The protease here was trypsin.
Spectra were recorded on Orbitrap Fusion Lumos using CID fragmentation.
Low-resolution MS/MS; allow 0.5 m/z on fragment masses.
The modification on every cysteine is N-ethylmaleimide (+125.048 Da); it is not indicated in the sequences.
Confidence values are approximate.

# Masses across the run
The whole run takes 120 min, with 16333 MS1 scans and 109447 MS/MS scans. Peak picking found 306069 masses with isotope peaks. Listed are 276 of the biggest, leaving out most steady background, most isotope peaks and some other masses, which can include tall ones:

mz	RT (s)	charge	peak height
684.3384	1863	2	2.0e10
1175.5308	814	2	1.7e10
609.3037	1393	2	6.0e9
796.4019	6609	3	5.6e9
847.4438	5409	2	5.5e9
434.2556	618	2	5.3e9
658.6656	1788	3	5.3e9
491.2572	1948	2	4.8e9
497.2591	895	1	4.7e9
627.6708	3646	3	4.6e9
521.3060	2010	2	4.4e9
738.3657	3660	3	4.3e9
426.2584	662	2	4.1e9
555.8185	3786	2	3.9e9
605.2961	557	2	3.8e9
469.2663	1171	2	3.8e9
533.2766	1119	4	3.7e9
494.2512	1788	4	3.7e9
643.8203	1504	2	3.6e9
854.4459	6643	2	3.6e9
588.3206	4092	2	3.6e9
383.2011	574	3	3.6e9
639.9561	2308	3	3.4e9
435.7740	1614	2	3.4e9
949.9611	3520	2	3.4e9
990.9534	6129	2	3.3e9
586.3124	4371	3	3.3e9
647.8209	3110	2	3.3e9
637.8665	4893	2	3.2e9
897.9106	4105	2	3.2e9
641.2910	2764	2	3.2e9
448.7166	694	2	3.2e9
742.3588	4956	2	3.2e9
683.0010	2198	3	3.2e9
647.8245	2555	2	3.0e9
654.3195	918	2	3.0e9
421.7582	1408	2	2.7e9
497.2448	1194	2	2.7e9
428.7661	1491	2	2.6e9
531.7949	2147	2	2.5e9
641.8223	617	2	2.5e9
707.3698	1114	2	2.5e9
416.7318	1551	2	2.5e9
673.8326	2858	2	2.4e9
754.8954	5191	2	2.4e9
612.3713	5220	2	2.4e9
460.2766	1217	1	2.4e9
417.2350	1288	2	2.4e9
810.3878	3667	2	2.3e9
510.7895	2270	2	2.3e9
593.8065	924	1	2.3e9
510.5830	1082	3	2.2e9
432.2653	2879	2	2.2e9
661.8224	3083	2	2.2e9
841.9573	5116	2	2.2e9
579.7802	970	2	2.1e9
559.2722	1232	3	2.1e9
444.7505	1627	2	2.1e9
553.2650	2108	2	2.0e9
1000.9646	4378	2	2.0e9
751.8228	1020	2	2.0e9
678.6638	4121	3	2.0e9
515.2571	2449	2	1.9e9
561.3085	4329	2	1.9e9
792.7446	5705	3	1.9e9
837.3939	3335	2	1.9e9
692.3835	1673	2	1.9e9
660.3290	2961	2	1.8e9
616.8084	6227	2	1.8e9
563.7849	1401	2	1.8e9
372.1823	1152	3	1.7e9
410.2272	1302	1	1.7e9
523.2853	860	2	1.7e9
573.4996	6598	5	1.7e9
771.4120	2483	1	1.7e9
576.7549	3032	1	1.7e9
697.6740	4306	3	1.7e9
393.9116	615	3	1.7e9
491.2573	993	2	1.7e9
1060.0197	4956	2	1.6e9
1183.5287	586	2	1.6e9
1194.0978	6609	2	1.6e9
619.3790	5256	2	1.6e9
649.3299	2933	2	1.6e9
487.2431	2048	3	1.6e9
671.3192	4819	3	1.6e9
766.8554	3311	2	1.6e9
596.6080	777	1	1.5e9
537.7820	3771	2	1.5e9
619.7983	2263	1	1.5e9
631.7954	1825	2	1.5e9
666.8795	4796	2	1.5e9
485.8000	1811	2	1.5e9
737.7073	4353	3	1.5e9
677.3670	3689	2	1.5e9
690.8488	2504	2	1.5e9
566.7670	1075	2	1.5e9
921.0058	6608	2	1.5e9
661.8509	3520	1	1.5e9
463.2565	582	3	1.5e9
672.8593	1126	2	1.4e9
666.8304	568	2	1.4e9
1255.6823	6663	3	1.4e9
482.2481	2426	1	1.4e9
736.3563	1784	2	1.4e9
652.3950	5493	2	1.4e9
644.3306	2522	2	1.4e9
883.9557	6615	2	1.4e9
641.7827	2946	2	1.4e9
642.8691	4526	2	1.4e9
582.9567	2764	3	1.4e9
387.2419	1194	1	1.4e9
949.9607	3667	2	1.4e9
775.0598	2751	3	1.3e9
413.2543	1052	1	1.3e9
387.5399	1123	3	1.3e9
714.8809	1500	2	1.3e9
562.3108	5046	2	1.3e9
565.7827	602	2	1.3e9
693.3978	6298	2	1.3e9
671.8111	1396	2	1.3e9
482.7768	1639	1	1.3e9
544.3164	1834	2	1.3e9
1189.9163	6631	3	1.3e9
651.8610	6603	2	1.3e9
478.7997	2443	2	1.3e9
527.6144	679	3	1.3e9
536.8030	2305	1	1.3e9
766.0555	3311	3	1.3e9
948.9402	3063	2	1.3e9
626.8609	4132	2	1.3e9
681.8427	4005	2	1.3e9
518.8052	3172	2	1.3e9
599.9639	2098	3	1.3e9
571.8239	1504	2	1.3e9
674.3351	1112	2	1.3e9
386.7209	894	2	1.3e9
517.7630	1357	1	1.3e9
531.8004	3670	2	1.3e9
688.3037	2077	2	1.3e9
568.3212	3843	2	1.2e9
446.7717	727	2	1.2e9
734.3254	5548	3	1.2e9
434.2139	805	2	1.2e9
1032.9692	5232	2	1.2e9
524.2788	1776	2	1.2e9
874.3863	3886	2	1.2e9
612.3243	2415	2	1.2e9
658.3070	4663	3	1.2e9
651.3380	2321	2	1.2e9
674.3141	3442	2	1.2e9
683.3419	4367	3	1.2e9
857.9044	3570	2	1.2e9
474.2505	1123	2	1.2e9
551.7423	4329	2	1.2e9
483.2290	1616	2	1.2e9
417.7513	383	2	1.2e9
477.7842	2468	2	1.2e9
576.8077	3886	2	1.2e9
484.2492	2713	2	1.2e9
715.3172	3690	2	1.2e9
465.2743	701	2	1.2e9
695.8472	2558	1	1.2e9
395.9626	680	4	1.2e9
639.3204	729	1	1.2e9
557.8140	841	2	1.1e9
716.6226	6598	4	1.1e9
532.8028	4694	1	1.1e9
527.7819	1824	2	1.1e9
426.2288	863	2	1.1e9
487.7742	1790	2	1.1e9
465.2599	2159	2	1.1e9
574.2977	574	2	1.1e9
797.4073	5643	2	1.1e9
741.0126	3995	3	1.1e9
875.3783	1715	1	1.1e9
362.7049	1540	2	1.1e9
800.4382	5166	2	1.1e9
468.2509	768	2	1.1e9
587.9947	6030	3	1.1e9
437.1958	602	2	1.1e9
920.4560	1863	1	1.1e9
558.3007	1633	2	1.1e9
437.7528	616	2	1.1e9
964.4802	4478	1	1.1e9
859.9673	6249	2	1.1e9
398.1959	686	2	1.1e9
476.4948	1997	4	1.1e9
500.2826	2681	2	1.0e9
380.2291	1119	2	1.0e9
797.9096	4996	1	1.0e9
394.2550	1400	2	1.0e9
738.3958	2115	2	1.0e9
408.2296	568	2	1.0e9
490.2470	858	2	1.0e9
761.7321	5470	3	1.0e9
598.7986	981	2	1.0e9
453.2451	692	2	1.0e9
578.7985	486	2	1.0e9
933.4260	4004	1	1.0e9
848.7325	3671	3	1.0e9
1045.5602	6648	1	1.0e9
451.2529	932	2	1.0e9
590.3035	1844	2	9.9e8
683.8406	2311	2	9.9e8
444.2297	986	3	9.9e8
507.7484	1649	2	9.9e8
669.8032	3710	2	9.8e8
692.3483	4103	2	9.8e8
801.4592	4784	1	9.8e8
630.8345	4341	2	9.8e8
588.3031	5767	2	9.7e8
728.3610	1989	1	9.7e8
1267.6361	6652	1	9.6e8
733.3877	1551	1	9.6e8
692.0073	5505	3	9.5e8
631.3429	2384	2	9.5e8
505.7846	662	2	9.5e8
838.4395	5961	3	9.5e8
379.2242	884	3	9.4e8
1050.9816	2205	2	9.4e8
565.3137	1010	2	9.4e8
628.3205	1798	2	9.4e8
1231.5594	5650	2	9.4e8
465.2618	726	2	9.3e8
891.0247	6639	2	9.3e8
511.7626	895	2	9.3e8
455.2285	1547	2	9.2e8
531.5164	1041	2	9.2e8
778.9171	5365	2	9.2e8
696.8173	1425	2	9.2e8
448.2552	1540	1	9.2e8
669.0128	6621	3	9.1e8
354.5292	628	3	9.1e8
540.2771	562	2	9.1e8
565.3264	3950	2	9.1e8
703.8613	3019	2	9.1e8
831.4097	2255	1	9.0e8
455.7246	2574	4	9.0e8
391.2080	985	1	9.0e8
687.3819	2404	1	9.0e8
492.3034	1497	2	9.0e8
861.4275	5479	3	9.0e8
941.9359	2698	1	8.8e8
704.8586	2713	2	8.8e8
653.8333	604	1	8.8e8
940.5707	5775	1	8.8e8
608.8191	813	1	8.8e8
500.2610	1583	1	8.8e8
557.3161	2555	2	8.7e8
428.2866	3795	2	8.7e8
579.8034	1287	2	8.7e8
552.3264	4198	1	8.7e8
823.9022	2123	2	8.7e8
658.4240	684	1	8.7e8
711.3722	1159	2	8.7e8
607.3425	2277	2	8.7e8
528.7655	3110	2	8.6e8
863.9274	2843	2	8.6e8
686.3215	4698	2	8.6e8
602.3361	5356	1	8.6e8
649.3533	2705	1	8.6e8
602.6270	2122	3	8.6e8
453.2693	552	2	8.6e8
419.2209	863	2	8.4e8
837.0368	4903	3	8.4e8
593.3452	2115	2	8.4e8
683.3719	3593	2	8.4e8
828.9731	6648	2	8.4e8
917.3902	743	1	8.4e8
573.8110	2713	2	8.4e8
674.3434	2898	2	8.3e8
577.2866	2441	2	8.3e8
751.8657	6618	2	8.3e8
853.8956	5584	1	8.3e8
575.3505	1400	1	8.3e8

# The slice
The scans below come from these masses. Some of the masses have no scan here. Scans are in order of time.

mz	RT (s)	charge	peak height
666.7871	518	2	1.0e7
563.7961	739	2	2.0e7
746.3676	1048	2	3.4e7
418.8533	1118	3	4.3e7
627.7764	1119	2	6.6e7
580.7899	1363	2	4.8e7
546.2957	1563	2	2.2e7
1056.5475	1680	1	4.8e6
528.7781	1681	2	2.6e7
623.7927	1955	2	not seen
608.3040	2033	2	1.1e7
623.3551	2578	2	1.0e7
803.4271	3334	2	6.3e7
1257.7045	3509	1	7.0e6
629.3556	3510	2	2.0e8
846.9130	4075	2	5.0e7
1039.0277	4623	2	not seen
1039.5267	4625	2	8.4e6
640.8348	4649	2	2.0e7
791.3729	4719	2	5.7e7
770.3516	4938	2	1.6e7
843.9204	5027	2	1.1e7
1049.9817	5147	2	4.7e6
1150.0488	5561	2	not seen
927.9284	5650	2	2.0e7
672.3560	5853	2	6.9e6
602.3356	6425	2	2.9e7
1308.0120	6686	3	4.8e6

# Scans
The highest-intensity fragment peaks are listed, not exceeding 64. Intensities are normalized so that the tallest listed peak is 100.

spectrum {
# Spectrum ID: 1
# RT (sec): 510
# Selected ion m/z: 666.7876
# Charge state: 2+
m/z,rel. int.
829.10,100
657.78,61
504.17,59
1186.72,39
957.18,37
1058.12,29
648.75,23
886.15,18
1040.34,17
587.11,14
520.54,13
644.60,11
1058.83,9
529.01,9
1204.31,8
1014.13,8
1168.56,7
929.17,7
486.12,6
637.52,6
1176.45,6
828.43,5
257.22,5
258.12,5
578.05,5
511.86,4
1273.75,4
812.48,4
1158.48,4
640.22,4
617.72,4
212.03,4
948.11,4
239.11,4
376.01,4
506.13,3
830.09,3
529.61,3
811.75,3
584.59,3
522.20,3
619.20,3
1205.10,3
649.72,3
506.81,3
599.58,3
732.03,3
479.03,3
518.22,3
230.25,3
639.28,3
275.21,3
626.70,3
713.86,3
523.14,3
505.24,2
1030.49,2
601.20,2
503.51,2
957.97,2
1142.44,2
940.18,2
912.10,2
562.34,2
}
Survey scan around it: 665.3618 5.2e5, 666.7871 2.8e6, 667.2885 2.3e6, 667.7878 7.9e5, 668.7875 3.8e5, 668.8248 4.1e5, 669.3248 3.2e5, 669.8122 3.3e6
Rank 1: RCTCDGATQK (confidence 0.99)
Fragment annotation:
275.21	y(2)+
376.01	y(3)+
504.17	y(5)+
619.20	y(6)+
1176.45	y(9)+
829.10	b(5)+
886.15	b(6)+
957.18	b(7)+
1058.12	b(8)+
601.20	y(6)-H2O+
940.18	b(7)-NH3+
1040.34	b(8)-H2O+
657.78	precursor-H2O++
505.24	y(5)+ iso1
830.09	b(5)+ iso1

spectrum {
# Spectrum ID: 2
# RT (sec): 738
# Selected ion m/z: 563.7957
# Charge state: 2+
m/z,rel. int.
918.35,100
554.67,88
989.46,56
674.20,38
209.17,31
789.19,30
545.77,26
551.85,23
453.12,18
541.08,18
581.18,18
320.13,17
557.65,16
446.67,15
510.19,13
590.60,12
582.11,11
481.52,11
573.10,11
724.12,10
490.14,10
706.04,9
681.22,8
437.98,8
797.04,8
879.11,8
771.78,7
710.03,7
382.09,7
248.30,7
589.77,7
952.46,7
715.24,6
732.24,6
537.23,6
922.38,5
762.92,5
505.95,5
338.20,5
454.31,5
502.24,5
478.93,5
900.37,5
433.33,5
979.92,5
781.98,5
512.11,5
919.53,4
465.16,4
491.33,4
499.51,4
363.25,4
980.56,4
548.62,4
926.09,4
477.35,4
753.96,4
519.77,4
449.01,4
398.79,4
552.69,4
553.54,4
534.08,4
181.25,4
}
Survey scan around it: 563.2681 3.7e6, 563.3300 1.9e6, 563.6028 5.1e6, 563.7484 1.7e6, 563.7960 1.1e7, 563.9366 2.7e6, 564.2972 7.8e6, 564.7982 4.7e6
Rank 1: HAEDTATLLR (confidence 0.99)
Fragment annotation:
502.24	y(4)+
573.10	y(5)+
674.20	y(6)+
789.19	y(7)+
918.35	y(8)+
989.46	y(9)+
209.17	b(2)+
338.20	b(3)+
453.12	b(4)+
952.46	b(9)+
900.37	y(8)-H2O+
320.13	b(3)-H2O+
554.67	precursor-H2O++
454.31	b(4)+ iso1
919.53	y(8)+ iso1

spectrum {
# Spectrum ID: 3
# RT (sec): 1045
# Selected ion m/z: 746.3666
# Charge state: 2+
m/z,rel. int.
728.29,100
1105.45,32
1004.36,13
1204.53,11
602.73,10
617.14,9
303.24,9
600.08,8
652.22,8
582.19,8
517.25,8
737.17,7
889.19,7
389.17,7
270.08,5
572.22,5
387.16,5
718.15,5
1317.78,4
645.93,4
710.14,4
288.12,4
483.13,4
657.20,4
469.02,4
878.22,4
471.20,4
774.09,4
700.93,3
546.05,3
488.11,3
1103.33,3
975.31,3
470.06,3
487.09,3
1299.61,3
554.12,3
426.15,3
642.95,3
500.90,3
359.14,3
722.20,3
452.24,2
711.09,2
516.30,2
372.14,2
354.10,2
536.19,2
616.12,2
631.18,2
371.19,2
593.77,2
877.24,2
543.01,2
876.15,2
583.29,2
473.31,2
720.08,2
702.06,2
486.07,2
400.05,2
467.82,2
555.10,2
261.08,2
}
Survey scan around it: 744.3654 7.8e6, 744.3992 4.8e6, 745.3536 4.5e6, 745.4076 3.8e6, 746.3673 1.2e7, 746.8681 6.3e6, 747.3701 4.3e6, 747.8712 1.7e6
Rank 1: STVVTDDQEQTIR (confidence 0.99)
Fragment annotation:
389.17	y(3)+
517.25	y(4)+
1004.36	y(8)+
1105.45	y(9)+
1204.53	y(10)+
602.73	y(10)++
652.22	y(11)++
387.16	b(4)+
488.11	b(5)+
718.15	b(7)+
975.31	b(9)+
1103.33	b(10)+
371.19	y(3)-H2O+
372.14	y(3)-NH3+
471.20	b(5)-NH3+
1299.61	b(12)-H2O+
359.14	a(4)+

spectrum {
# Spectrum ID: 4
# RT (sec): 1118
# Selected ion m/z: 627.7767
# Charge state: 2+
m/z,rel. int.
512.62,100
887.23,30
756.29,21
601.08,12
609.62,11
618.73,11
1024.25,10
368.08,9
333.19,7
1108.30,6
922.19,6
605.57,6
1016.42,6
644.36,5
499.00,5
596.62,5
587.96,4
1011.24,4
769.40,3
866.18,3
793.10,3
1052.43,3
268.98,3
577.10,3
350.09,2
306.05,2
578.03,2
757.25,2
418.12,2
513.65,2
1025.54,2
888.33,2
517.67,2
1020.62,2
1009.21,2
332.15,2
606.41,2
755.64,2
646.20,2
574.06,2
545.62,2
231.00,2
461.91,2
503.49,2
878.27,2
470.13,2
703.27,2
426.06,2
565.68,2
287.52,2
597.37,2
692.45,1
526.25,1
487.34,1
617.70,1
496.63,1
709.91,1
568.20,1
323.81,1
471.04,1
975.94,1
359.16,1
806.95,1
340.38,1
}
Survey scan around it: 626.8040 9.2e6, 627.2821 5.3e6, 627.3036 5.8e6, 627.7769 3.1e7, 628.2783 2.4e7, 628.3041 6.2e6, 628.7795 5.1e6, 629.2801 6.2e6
Rank 1: TEHMFFEGEK (confidence 0.98)
Fragment annotation:
333.19	y(3)+
756.29	y(6)+
887.23	y(7)+
1024.25	y(8)+
512.62	y(8)++
577.10	y(9)++
368.08	b(3)+
499.00	b(4)+
793.10	b(6)+
922.19	b(7)+
1108.30	b(9)+
350.09	b(3)-H2O+
618.73	precursor-H2O++
757.25	y(6)+ iso1
888.33	y(7)+ iso1

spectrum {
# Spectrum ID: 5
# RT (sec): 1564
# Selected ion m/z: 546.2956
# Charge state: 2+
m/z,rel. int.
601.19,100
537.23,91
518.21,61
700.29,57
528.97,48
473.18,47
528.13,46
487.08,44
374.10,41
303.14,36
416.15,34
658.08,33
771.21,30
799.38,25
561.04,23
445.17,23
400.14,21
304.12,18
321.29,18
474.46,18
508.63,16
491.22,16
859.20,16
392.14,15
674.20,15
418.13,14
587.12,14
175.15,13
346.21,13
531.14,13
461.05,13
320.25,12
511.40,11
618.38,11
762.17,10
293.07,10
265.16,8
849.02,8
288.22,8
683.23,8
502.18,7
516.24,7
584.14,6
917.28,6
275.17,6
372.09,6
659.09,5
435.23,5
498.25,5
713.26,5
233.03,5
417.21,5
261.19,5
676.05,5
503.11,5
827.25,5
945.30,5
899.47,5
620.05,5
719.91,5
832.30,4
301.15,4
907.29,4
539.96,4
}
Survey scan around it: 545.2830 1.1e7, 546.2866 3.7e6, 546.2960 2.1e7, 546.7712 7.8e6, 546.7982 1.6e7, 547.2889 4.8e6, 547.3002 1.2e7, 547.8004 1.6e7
Rank 1: EYVVNAIQR (confidence 0.99)
Fragment annotation:
175.15	y(1)+
303.14	y(2)+
416.15	y(3)+
487.08	y(4)+
601.19	y(5)+
301.15	y(5)++
700.29	y(6)+
799.38	y(7)+
400.14	y(7)++
293.07	b(2)+
392.14	b(3)+
491.22	b(4)+
676.05	b(6)+
917.28	b(8)+
584.14	y(5)-NH3+
683.23	y(6)-NH3+
275.17	b(2)-H2O+
374.10	b(3)-H2O+
473.18	b(4)-H2O+
587.12	b(5)-H2O+
899.47	b(8)-H2O+
265.16	a(2)+
537.23	precursor-H2O++
417.21	y(3)+ iso1

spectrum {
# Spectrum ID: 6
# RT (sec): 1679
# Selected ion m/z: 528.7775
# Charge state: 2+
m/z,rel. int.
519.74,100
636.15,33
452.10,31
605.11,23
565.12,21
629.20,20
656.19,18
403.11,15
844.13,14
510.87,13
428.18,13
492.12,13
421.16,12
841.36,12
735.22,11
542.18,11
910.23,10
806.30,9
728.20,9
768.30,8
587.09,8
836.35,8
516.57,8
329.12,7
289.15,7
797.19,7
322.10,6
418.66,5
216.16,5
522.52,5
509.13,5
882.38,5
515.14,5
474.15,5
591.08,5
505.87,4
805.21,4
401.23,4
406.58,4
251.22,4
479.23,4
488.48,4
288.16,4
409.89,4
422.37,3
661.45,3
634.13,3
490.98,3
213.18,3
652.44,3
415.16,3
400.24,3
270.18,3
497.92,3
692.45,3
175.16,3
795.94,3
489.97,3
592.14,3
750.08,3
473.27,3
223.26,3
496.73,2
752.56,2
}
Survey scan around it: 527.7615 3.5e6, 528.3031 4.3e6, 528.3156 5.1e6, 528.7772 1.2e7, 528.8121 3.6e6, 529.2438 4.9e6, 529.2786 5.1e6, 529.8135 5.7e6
Rank 1: GYTVAIYNR (confidence 0.99)
Fragment annotation:
175.16	y(1)+
289.15	y(2)+
452.10	y(3)+
565.12	y(4)+
636.15	y(5)+
735.22	y(6)+
836.35	y(7)+
322.10	b(3)+
421.16	b(4)+
492.12	b(5)+
605.11	b(6)+
768.30	b(7)+
882.38	b(8)+
403.11	b(4)-H2O+
474.15	b(5)-H2O+
587.09	b(6)-H2O+
519.74	precursor-H2O++

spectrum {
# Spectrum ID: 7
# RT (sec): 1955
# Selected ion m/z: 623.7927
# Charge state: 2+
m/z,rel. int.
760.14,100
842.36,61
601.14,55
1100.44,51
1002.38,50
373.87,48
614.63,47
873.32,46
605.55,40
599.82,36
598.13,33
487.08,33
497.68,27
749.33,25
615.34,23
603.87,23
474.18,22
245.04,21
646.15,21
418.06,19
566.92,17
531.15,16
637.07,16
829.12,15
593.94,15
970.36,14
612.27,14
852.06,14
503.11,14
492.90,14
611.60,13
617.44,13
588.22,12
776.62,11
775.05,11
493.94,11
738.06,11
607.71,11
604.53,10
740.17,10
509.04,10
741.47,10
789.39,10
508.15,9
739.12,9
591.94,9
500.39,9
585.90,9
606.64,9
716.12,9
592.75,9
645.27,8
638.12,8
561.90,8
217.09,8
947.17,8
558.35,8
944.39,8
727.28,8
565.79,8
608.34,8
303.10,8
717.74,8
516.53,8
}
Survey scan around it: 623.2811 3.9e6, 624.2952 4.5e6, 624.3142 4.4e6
Rank 1: DEEINDIDGVK (confidence 0.99)
Fragment annotation:
303.10	y(3)+
418.06	y(4)+
531.15	y(5)+
646.15	y(6)+
760.14	y(7)+
873.32	y(8)+
1002.38	y(9)+
245.04	b(2)+
373.87	b(3)+
487.08	b(4)+
601.14	b(5)+
716.12	b(6)+
829.12	b(7)+
944.39	b(8)+
1100.44	b(10)+
614.63	precursor-H2O++

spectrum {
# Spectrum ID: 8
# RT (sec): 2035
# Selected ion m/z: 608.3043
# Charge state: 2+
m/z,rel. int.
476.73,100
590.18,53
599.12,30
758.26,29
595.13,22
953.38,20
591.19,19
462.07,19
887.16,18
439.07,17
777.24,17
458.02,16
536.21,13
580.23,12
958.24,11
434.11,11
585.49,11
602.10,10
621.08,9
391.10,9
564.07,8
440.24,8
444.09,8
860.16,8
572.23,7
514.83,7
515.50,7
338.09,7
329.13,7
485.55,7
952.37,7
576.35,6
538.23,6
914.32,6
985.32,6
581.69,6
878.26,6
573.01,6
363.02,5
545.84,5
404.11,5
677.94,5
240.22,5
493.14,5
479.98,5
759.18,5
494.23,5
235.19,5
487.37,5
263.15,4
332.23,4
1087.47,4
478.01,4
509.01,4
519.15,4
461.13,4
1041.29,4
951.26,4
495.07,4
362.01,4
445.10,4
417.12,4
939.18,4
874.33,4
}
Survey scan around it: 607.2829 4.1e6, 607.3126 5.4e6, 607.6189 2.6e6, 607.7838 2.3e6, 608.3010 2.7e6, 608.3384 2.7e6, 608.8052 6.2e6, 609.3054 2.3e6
Rank 1: GSLAEYGVTYR (confidence 0.99)
Fragment annotation:
338.09	y(2)+
439.07	y(3)+
538.23	y(4)+
595.13	y(5)+
758.26	y(6)+
887.16	y(7)+
444.09	y(7)++
958.24	y(8)+
536.21	y(9)++
329.13	b(4)+
458.02	b(5)+
621.08	b(6)+
777.24	b(8)+
878.26	b(9)+
1041.29	b(10)+
860.16	b(9)-H2O+
599.12	precursor-H2O++

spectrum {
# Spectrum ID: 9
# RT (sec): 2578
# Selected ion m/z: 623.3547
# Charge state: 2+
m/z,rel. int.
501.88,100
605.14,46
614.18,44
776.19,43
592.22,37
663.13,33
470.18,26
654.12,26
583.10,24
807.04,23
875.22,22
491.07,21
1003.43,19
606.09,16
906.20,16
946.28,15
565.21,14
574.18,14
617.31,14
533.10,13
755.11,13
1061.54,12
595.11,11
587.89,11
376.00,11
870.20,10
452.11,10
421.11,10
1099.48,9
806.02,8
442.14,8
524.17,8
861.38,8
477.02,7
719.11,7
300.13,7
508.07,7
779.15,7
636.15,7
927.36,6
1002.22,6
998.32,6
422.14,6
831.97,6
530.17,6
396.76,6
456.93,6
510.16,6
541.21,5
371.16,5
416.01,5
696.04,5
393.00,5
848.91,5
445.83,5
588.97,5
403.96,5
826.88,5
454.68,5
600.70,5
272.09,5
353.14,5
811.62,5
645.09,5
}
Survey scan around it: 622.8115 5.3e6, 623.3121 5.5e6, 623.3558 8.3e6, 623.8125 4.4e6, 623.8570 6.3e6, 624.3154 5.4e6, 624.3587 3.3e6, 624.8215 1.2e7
Rank 1: AISVVIATDGATK (confidence 0.99)
Fragment annotation:
376.00	y(4)+
491.07	y(5)+
592.22	y(6)+
663.13	y(7)+
776.19	y(8)+
875.22	y(9)+
1061.54	y(11)+
587.89	y(12)++
272.09	b(3)+
371.16	b(4)+
470.18	b(5)+
583.10	b(6)+
654.12	b(7)+
755.11	b(8)+
870.20	b(9)+
927.36	b(10)+
998.32	b(11)+
1099.48	b(12)+
645.09	y(7)-H2O+
353.14	b(4)-H2O+
452.11	b(5)-H2O+
565.21	b(6)-H2O+
636.15	b(7)-H2O+
442.14	a(5)+
614.18	precursor-H2O++

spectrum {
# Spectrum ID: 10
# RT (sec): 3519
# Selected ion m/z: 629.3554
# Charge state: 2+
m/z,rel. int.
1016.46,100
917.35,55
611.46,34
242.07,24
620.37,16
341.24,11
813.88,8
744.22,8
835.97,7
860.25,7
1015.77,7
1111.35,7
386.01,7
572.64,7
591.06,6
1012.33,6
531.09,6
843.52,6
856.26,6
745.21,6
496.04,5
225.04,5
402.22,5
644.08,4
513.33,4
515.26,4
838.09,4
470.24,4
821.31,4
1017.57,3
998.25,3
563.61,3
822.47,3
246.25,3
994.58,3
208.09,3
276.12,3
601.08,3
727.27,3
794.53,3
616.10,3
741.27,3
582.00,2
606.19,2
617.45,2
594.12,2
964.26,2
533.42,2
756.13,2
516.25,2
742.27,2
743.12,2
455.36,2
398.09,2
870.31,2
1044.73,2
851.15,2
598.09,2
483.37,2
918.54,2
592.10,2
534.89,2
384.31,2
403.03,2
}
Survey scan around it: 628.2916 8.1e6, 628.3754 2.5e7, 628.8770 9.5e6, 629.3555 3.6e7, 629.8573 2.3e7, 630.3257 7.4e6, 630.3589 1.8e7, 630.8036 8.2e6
Rank 1: LQVGDTIEGVVK (confidence 0.99)
Fragment annotation:
402.22	y(4)+
531.09	y(5)+
644.08	y(6)+
860.25	y(8)+
917.35	y(9)+
1016.46	y(10)+
242.07	b(2)+
341.24	b(3)+
398.09	b(4)+
856.26	b(8)+
1012.33	b(10)+
1111.35	b(11)+
225.04	b(2)-NH3+
496.04	b(5)-NH3+
620.37	precursor-H2O++
403.03	y(4)+ iso1
918.54	y(9)+ iso1
1017.57	y(10)+ iso1

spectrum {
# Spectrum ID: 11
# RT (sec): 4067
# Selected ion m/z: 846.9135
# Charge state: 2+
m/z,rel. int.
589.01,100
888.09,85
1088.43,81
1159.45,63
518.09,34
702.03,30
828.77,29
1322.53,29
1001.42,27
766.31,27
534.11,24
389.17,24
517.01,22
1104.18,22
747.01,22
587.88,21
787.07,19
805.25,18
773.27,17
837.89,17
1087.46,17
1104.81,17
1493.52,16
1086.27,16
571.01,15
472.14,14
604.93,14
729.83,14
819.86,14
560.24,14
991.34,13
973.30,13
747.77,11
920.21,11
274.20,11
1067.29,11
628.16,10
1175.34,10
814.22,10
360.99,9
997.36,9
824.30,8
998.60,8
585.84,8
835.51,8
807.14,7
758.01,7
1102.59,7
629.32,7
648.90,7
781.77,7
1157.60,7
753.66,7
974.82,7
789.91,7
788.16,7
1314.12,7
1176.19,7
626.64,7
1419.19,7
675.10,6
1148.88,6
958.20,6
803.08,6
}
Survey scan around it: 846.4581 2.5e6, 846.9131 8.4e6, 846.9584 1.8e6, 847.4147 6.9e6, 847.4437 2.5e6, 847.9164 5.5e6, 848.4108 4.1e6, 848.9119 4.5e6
Rank 1: AQGNYASIDAIAEDVR (confidence 0.99)
Fragment annotation:
274.20	y(2)+
389.17	y(3)+
518.09	y(4)+
589.01	y(5)+
773.27	y(7)+
888.09	y(8)+
1001.42	y(9)+
1088.43	y(10)+
1159.45	y(11)+
1322.53	y(12)+
1493.52	y(14)+
534.11	b(5)+
805.25	b(8)+
920.21	b(9)+
991.34	b(10)+
1175.34	b(12)+
517.01	b(5)-NH3+
675.10	b(7)-NH3+
973.30	b(10)-H2O+
1087.46	b(11)-NH3+
837.89	precursor-H2O++
1176.19	b(12)+ iso1

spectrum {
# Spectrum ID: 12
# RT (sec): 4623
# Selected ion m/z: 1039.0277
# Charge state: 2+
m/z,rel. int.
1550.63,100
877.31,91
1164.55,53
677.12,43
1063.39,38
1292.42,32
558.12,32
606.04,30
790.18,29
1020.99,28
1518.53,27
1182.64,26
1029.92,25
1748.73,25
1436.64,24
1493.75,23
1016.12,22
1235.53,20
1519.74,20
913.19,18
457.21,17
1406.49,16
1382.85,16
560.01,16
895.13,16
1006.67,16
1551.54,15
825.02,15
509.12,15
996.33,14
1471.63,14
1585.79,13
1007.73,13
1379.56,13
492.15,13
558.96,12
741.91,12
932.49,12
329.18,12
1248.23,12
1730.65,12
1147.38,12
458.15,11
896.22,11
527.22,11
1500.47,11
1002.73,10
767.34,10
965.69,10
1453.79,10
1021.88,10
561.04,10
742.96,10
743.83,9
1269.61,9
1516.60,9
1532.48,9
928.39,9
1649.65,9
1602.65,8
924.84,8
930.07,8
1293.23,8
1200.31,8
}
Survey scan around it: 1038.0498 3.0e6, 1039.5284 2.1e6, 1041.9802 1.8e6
Rank 1: VLNTVGGGSGATWSLANYGPR (confidence 0.99)
Fragment annotation:
329.18	y(3)+
492.15	y(4)+
606.04	y(5)+
677.12	y(6)+
790.18	y(7)+
877.31	y(8)+
1063.39	y(9)+
1164.55	y(10)+
1235.53	y(11)+
1292.42	y(12)+
1379.56	y(13)+
1436.64	y(14)+
1493.75	y(15)+
1550.63	y(16)+
1649.65	y(17)+
527.22	b(5)+
913.19	b(11)+
1200.31	b(13)+
1471.63	b(16)+
1585.79	b(17)+
1748.73	b(18)+
1147.38	y(10)-NH3+
509.12	b(5)-H2O+
767.34	b(9)-H2O+
996.33	b(12)-H2O+
1269.61	b(14)-H2O+
1730.65	b(18)-H2O+
1029.92	precursor-H2O++
1293.23	y(12)+ iso1
1551.54	y(16)+ iso1

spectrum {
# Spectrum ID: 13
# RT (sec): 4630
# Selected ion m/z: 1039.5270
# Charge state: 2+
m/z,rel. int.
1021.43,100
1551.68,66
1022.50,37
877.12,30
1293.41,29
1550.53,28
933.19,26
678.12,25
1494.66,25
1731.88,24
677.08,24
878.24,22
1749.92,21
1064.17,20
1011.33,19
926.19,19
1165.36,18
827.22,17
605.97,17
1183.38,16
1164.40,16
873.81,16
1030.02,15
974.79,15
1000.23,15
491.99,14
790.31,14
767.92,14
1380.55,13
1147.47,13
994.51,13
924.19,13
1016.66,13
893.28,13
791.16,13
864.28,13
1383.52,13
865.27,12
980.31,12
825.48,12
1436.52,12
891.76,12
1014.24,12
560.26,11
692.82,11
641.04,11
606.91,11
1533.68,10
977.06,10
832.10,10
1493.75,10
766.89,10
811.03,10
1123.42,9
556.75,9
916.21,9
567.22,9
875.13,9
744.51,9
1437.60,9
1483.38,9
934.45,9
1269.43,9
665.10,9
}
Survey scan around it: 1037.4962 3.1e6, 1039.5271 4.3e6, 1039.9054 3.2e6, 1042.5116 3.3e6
Rank 1: VLNTVGGGSGATWSLANYGPR picked at isotope +1 (confidence 0.50); else VLNTVGGGSGATWSLAN[Deamidated]YGPR (confidence 0.50)
Either deamidation, or the instrument picked a heavier isotope.
Fragment annotation for the leading candidate:
491.99	y(4)+
605.97	y(5)+
677.08	y(6)+
790.31	y(7)+
877.12	y(8)+
1164.40	y(10)+
1436.52	y(14)+
1550.53	y(16)+
825.48	y(17)++
641.04	b(7)+
1014.24	b(12)+
1183.38	b(13)-NH3+
1269.43	b(14)-H2O+
1383.52	b(15)-NH3+
1030.02	precursor-H2O++
878.24	y(8)+ iso1
1437.60	y(14)+ iso1

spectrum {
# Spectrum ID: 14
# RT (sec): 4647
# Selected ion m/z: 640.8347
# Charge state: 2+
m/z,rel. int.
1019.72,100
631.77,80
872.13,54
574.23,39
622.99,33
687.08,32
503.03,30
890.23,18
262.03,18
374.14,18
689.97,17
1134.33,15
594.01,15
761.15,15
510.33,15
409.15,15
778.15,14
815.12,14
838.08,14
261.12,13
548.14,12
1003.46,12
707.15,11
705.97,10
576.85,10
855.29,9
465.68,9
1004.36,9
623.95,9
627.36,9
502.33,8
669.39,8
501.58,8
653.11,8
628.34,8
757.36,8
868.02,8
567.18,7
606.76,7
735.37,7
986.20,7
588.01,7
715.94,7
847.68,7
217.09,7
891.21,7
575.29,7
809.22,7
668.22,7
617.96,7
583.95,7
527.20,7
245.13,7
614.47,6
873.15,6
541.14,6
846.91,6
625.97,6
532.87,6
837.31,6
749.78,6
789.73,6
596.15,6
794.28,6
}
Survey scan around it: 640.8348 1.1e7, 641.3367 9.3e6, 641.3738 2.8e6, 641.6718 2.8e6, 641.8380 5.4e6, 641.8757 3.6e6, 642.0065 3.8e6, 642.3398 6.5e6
Rank 1: FNFGQLAELNK (confidence 0.99)
Fragment annotation:
261.12	y(2)+
374.14	y(3)+
503.03	y(4)+
574.23	y(5)+
687.08	y(6)+
815.12	y(7)+
872.13	y(8)+
1019.72	y(9)+
510.33	y(9)++
567.18	y(10)++
262.03	b(2)+
409.15	b(3)+
594.01	b(5)+
707.15	b(6)+
778.15	b(7)+
1134.33	b(10)+
855.29	y(8)-NH3+
689.97	b(6)-NH3+
761.15	b(7)-NH3+
890.23	b(8)-NH3+
631.77	precursor-H2O++
575.29	y(5)+ iso1
873.15	y(8)+ iso1
891.21	b(8)-NH3+ iso1

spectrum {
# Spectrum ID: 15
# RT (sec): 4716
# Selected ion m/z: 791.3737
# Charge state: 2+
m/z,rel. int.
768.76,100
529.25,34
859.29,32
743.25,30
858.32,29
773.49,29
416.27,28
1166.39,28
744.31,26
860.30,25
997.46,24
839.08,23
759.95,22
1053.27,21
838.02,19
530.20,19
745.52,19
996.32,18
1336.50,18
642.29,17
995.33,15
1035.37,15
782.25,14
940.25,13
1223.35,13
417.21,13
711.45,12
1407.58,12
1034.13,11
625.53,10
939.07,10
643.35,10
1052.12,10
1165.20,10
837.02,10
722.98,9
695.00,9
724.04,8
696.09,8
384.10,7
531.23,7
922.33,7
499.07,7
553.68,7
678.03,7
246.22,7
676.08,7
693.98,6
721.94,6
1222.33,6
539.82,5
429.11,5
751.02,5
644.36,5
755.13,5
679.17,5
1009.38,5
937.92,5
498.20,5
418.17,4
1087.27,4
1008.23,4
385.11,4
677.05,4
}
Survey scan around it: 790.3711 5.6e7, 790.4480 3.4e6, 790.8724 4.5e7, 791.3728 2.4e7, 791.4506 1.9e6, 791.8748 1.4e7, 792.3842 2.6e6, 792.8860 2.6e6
Rank 1: none found

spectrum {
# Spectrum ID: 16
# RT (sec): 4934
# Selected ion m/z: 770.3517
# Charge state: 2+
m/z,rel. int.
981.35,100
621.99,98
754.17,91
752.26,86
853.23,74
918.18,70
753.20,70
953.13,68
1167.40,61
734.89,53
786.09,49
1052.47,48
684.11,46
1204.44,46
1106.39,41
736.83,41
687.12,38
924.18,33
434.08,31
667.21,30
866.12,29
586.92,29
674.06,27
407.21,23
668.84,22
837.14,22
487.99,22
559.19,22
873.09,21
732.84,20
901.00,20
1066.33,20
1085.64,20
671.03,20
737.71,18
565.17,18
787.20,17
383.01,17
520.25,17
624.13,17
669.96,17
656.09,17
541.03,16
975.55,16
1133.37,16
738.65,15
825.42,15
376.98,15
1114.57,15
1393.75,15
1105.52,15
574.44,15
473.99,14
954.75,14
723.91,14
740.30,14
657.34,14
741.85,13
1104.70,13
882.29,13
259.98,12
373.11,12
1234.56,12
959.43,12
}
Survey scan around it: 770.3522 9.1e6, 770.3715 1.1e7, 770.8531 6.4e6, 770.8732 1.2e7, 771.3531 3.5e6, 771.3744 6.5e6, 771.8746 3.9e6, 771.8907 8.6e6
Rank 1: DTQELSMLGMGAMR (confidence 0.99)
Fragment annotation:
376.98	y(3)+
434.08	y(4)+
621.99	y(6)+
866.12	y(8)+
953.13	y(9)+
1066.33	y(10)+
473.99	b(4)+
586.92	b(5)+
674.06	b(6)+
918.18	b(8)+
656.09	b(6)-H2O+

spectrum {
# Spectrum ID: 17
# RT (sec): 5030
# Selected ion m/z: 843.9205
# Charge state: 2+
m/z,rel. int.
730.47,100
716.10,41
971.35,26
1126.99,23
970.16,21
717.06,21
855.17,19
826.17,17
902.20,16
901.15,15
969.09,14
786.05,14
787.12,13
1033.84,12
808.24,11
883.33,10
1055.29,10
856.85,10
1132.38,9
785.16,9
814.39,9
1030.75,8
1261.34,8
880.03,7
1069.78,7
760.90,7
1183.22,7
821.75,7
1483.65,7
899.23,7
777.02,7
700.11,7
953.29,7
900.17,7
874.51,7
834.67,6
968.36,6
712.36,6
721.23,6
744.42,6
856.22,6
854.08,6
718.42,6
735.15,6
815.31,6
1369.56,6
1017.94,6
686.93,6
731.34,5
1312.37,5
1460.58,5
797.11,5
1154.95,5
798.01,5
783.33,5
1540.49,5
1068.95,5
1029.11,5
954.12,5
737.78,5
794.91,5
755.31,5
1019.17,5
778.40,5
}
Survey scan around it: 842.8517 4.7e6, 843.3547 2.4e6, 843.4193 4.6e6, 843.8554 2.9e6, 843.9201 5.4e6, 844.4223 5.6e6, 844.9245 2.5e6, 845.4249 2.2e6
Rank 1: no reliable match

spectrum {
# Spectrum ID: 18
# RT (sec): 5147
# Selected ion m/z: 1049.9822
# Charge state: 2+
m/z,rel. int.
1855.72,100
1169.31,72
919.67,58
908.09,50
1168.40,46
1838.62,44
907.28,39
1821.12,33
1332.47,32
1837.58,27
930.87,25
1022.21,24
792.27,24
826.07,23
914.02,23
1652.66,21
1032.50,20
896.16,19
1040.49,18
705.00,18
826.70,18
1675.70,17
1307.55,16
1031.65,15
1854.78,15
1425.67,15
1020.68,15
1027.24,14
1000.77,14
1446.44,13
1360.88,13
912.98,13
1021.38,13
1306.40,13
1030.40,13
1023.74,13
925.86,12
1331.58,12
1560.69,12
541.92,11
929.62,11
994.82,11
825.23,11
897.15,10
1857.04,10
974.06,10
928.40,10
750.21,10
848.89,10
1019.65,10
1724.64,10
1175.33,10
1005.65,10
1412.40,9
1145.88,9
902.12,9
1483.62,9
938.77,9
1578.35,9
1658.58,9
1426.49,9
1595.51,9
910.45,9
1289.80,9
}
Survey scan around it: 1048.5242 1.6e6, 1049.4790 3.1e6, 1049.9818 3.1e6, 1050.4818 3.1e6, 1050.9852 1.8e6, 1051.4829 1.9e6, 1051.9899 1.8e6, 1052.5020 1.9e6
Rank 1: FIYDNNYFN[Deamidated]DSYQGIPK (confidence 0.70); else FIYDNN[Deamidated]YFNDSYQGIPK (confidence 0.10); else FIYDNNYFNDSYQGIPK picked at isotope +1 (confidence 0.05)
Either deamidation, or the instrument picked a heavier isotope.
Fragment annotation for the leading candidate:
705.00	y(6)+
792.27	y(7)+
907.28	y(8)+
1022.21	y(9)+
1169.31	y(10)+
1332.47	y(11)+
1446.44	y(12)+
1560.69	y(13)+
1675.70	y(14)+
1838.62	y(15)+
919.67	y(15)++
1307.55	b(10)+
1855.72	b(15)+
1658.58	y(14)-NH3+
750.21	b(6)-NH3+
1175.33	b(9)-NH3+
1724.64	b(14)-H2O+
1837.58	b(15)-H2O+
902.12	a(7)+

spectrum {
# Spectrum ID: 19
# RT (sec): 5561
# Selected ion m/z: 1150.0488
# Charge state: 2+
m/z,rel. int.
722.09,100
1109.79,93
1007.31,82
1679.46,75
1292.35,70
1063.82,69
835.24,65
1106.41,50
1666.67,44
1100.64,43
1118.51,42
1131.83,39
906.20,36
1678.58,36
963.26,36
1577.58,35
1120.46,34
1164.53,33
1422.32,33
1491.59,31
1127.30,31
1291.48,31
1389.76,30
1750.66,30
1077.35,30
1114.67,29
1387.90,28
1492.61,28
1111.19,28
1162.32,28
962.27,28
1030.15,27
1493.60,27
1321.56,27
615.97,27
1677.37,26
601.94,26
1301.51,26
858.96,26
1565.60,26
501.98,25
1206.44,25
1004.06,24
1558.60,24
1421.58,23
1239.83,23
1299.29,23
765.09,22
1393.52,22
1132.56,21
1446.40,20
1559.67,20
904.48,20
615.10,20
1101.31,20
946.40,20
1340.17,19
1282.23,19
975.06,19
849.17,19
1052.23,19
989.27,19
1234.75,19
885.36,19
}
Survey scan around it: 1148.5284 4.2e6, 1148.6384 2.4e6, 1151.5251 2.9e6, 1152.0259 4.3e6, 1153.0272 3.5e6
Rank 1: YVEQITDSEQVTALGYCVR (confidence 0.99)
Fragment annotation:
722.09	y(5)+
835.24	y(6)+
906.20	y(7)+
1007.31	y(8)+
1106.41	y(9)+
1565.60	y(13)+
1666.67	y(14)+
849.17	b(7)+
1292.35	b(11)+
1393.52	b(12)+
1577.58	b(14)+
989.27	y(8)-H2O+
615.10	b(5)-H2O+
501.98	y(3)+ or b(4)-H2O+

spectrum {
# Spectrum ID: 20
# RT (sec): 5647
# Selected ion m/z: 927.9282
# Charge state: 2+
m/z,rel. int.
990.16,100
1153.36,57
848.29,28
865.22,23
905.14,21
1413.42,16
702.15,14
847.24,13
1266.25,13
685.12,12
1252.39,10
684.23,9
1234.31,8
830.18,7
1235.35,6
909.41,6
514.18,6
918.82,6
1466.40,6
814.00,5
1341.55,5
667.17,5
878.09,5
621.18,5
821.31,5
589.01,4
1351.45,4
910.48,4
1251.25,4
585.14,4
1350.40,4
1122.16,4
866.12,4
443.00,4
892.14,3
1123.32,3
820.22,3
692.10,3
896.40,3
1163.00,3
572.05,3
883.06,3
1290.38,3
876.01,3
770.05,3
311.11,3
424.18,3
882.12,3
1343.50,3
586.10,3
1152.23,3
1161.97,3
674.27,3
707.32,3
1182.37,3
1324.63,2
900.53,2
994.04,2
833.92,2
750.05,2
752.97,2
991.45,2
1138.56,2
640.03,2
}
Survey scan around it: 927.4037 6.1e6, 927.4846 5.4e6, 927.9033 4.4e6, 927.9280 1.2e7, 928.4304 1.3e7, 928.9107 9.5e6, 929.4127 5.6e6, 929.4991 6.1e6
Rank 1: NLTLFLYPDDSDDNGR (confidence 0.90)
Fragment annotation:
990.16	y(9)+
1153.36	y(10)+
1266.25	y(11)+
1413.42	y(12)+
589.01	b(5)+
702.15	b(6)+
865.22	b(7)+
443.00	y(4)-H2O+
876.01	y(8)-NH3+
311.11	b(3)-H2O+
424.18	b(4)-H2O+
572.05	b(5)-NH3+
684.23	b(6)-H2O+
685.12	b(6)-NH3+
847.24	b(7)-H2O+
848.29	b(7)-NH3+
674.27	a(6)+
918.82	precursor-H2O++
866.12	b(7)+ iso1

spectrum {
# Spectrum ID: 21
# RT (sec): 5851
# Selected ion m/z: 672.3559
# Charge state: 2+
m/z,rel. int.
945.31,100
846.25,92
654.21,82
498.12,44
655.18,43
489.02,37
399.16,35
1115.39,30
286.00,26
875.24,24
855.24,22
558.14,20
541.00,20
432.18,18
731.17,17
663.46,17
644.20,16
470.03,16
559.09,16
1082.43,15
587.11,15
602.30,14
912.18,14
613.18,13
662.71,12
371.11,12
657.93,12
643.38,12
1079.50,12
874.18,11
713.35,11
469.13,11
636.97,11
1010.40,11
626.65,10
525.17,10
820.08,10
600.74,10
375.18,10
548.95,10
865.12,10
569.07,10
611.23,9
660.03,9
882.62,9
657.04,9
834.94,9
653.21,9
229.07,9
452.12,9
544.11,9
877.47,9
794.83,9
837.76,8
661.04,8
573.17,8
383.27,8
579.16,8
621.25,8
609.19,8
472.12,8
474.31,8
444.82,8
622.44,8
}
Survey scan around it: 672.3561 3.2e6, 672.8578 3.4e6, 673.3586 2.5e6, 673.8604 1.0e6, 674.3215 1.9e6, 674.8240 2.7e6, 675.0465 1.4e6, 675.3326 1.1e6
Rank 1: DLGLVDELGGIDK (confidence 0.99)
Fragment annotation:
375.18	y(3)+
432.18	y(4)+
489.02	y(5)+
602.30	y(6)+
731.17	y(7)+
846.25	y(8)+
945.31	y(9)+
1115.39	y(11)+
558.14	y(11)++
229.07	b(2)+
286.00	b(3)+
399.16	b(4)+
498.12	b(5)+
613.18	b(6)+
855.24	b(8)+
1082.43	b(11)+
472.12	y(5)-NH3+
371.11	a(4)+
663.46	precursor-H2O++

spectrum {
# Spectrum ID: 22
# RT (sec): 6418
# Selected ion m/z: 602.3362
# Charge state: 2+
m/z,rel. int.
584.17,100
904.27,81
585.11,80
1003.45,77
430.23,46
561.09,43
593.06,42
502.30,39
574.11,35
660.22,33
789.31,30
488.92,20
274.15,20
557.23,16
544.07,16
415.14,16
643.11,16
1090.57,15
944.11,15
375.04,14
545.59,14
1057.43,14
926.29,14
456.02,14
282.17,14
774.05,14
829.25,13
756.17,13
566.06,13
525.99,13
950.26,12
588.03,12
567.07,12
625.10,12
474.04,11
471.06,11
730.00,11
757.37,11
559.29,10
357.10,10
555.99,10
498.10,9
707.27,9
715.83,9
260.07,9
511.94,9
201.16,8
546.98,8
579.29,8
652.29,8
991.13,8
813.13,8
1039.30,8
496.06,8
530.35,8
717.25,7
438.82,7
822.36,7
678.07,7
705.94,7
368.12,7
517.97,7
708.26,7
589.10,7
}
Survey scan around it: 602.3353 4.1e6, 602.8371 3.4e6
Rank 1: LSVDEVMGLIK (confidence 0.99)
Fragment annotation:
260.07	y(2)+
430.23	y(4)+
561.09	y(5)+
660.22	y(6)+
789.31	y(7)+
904.27	y(8)+
1003.45	y(9)+
502.30	y(9)++
1090.57	y(10)+
545.59	y(10)++
201.16	b(2)+
415.14	b(4)+
544.07	b(5)+
643.11	b(6)+
774.05	b(7)+
1057.43	b(10)+
282.17	b(3)-H2O+
525.99	b(5)-H2O+
625.10	b(6)-H2O+
756.17	b(7)-H2O+
813.13	b(8)-H2O+
926.29	b(9)-H2O+
1039.30	b(10)-H2O+
593.06	precursor-H2O++

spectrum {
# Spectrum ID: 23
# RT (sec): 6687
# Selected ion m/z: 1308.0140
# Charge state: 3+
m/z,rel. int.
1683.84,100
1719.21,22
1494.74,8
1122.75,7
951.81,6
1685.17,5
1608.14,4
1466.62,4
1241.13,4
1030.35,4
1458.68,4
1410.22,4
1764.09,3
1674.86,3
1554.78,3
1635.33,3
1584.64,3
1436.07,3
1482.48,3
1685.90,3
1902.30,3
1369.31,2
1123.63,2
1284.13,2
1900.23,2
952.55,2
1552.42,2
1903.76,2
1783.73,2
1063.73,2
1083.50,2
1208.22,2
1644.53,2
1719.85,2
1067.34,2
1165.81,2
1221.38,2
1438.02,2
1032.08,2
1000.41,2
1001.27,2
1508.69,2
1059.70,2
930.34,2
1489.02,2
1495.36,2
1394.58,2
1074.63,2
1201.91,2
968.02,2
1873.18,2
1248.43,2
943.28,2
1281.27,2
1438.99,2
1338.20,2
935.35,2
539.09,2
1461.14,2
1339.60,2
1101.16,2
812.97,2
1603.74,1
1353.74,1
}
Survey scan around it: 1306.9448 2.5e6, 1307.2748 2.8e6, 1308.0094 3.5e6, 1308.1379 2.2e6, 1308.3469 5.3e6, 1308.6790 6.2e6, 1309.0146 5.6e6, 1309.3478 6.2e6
Rank 1: LGANEAPPAIISIFLGEQLEDVMEQLISTGEATHSLK (confidence 0.90)
Fragment annotation:
1494.74	y(27)++
1635.33	y(30)++
1683.84	y(31)++
1719.21	y(32)++
1674.86	y(31)-H2O++

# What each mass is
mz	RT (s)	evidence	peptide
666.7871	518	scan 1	RCTCDGATQK
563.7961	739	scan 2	HAEDTATLLR
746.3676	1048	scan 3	STVVTDDQEQTIR
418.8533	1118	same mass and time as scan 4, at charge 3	TEHMFFEGEK
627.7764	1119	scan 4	TEHMFFEGEK
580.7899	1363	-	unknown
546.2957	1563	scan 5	EYVVNAIQR
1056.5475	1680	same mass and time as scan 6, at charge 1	GYTVAIYNR
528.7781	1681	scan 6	GYTVAIYNR
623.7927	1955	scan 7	DEEINDIDGVK
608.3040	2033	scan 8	GSLAEYGVTYR
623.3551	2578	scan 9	AISVVIATDGATK
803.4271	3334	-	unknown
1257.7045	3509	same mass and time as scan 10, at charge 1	LQVGDTIEGVVK
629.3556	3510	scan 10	LQVGDTIEGVVK
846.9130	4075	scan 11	AQGNYASIDAIAEDVR
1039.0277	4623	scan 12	VLNTVGGGSGATWSLANYGPR
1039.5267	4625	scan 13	VLNTVGGGSGATWSLANYGPR picked at isotope +1 (uncertain)
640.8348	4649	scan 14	FNFGQLAELNK
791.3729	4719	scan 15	unknown
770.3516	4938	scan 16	DTQELSMLGMGAMR
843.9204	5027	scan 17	unknown
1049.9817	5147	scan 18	FIYDNNYFN[Deamidated]DSYQGIPK (uncertain)
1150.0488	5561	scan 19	YVEQITDSEQVTALGYCVR
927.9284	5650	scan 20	NLTLFLYPDDSDDNGR
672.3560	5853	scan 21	DLGLVDELGGIDK
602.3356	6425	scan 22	LSVDEVMGLIK
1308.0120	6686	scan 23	LGANEAPPAIISIFLGEQLEDVMEQLISTGEATHSLK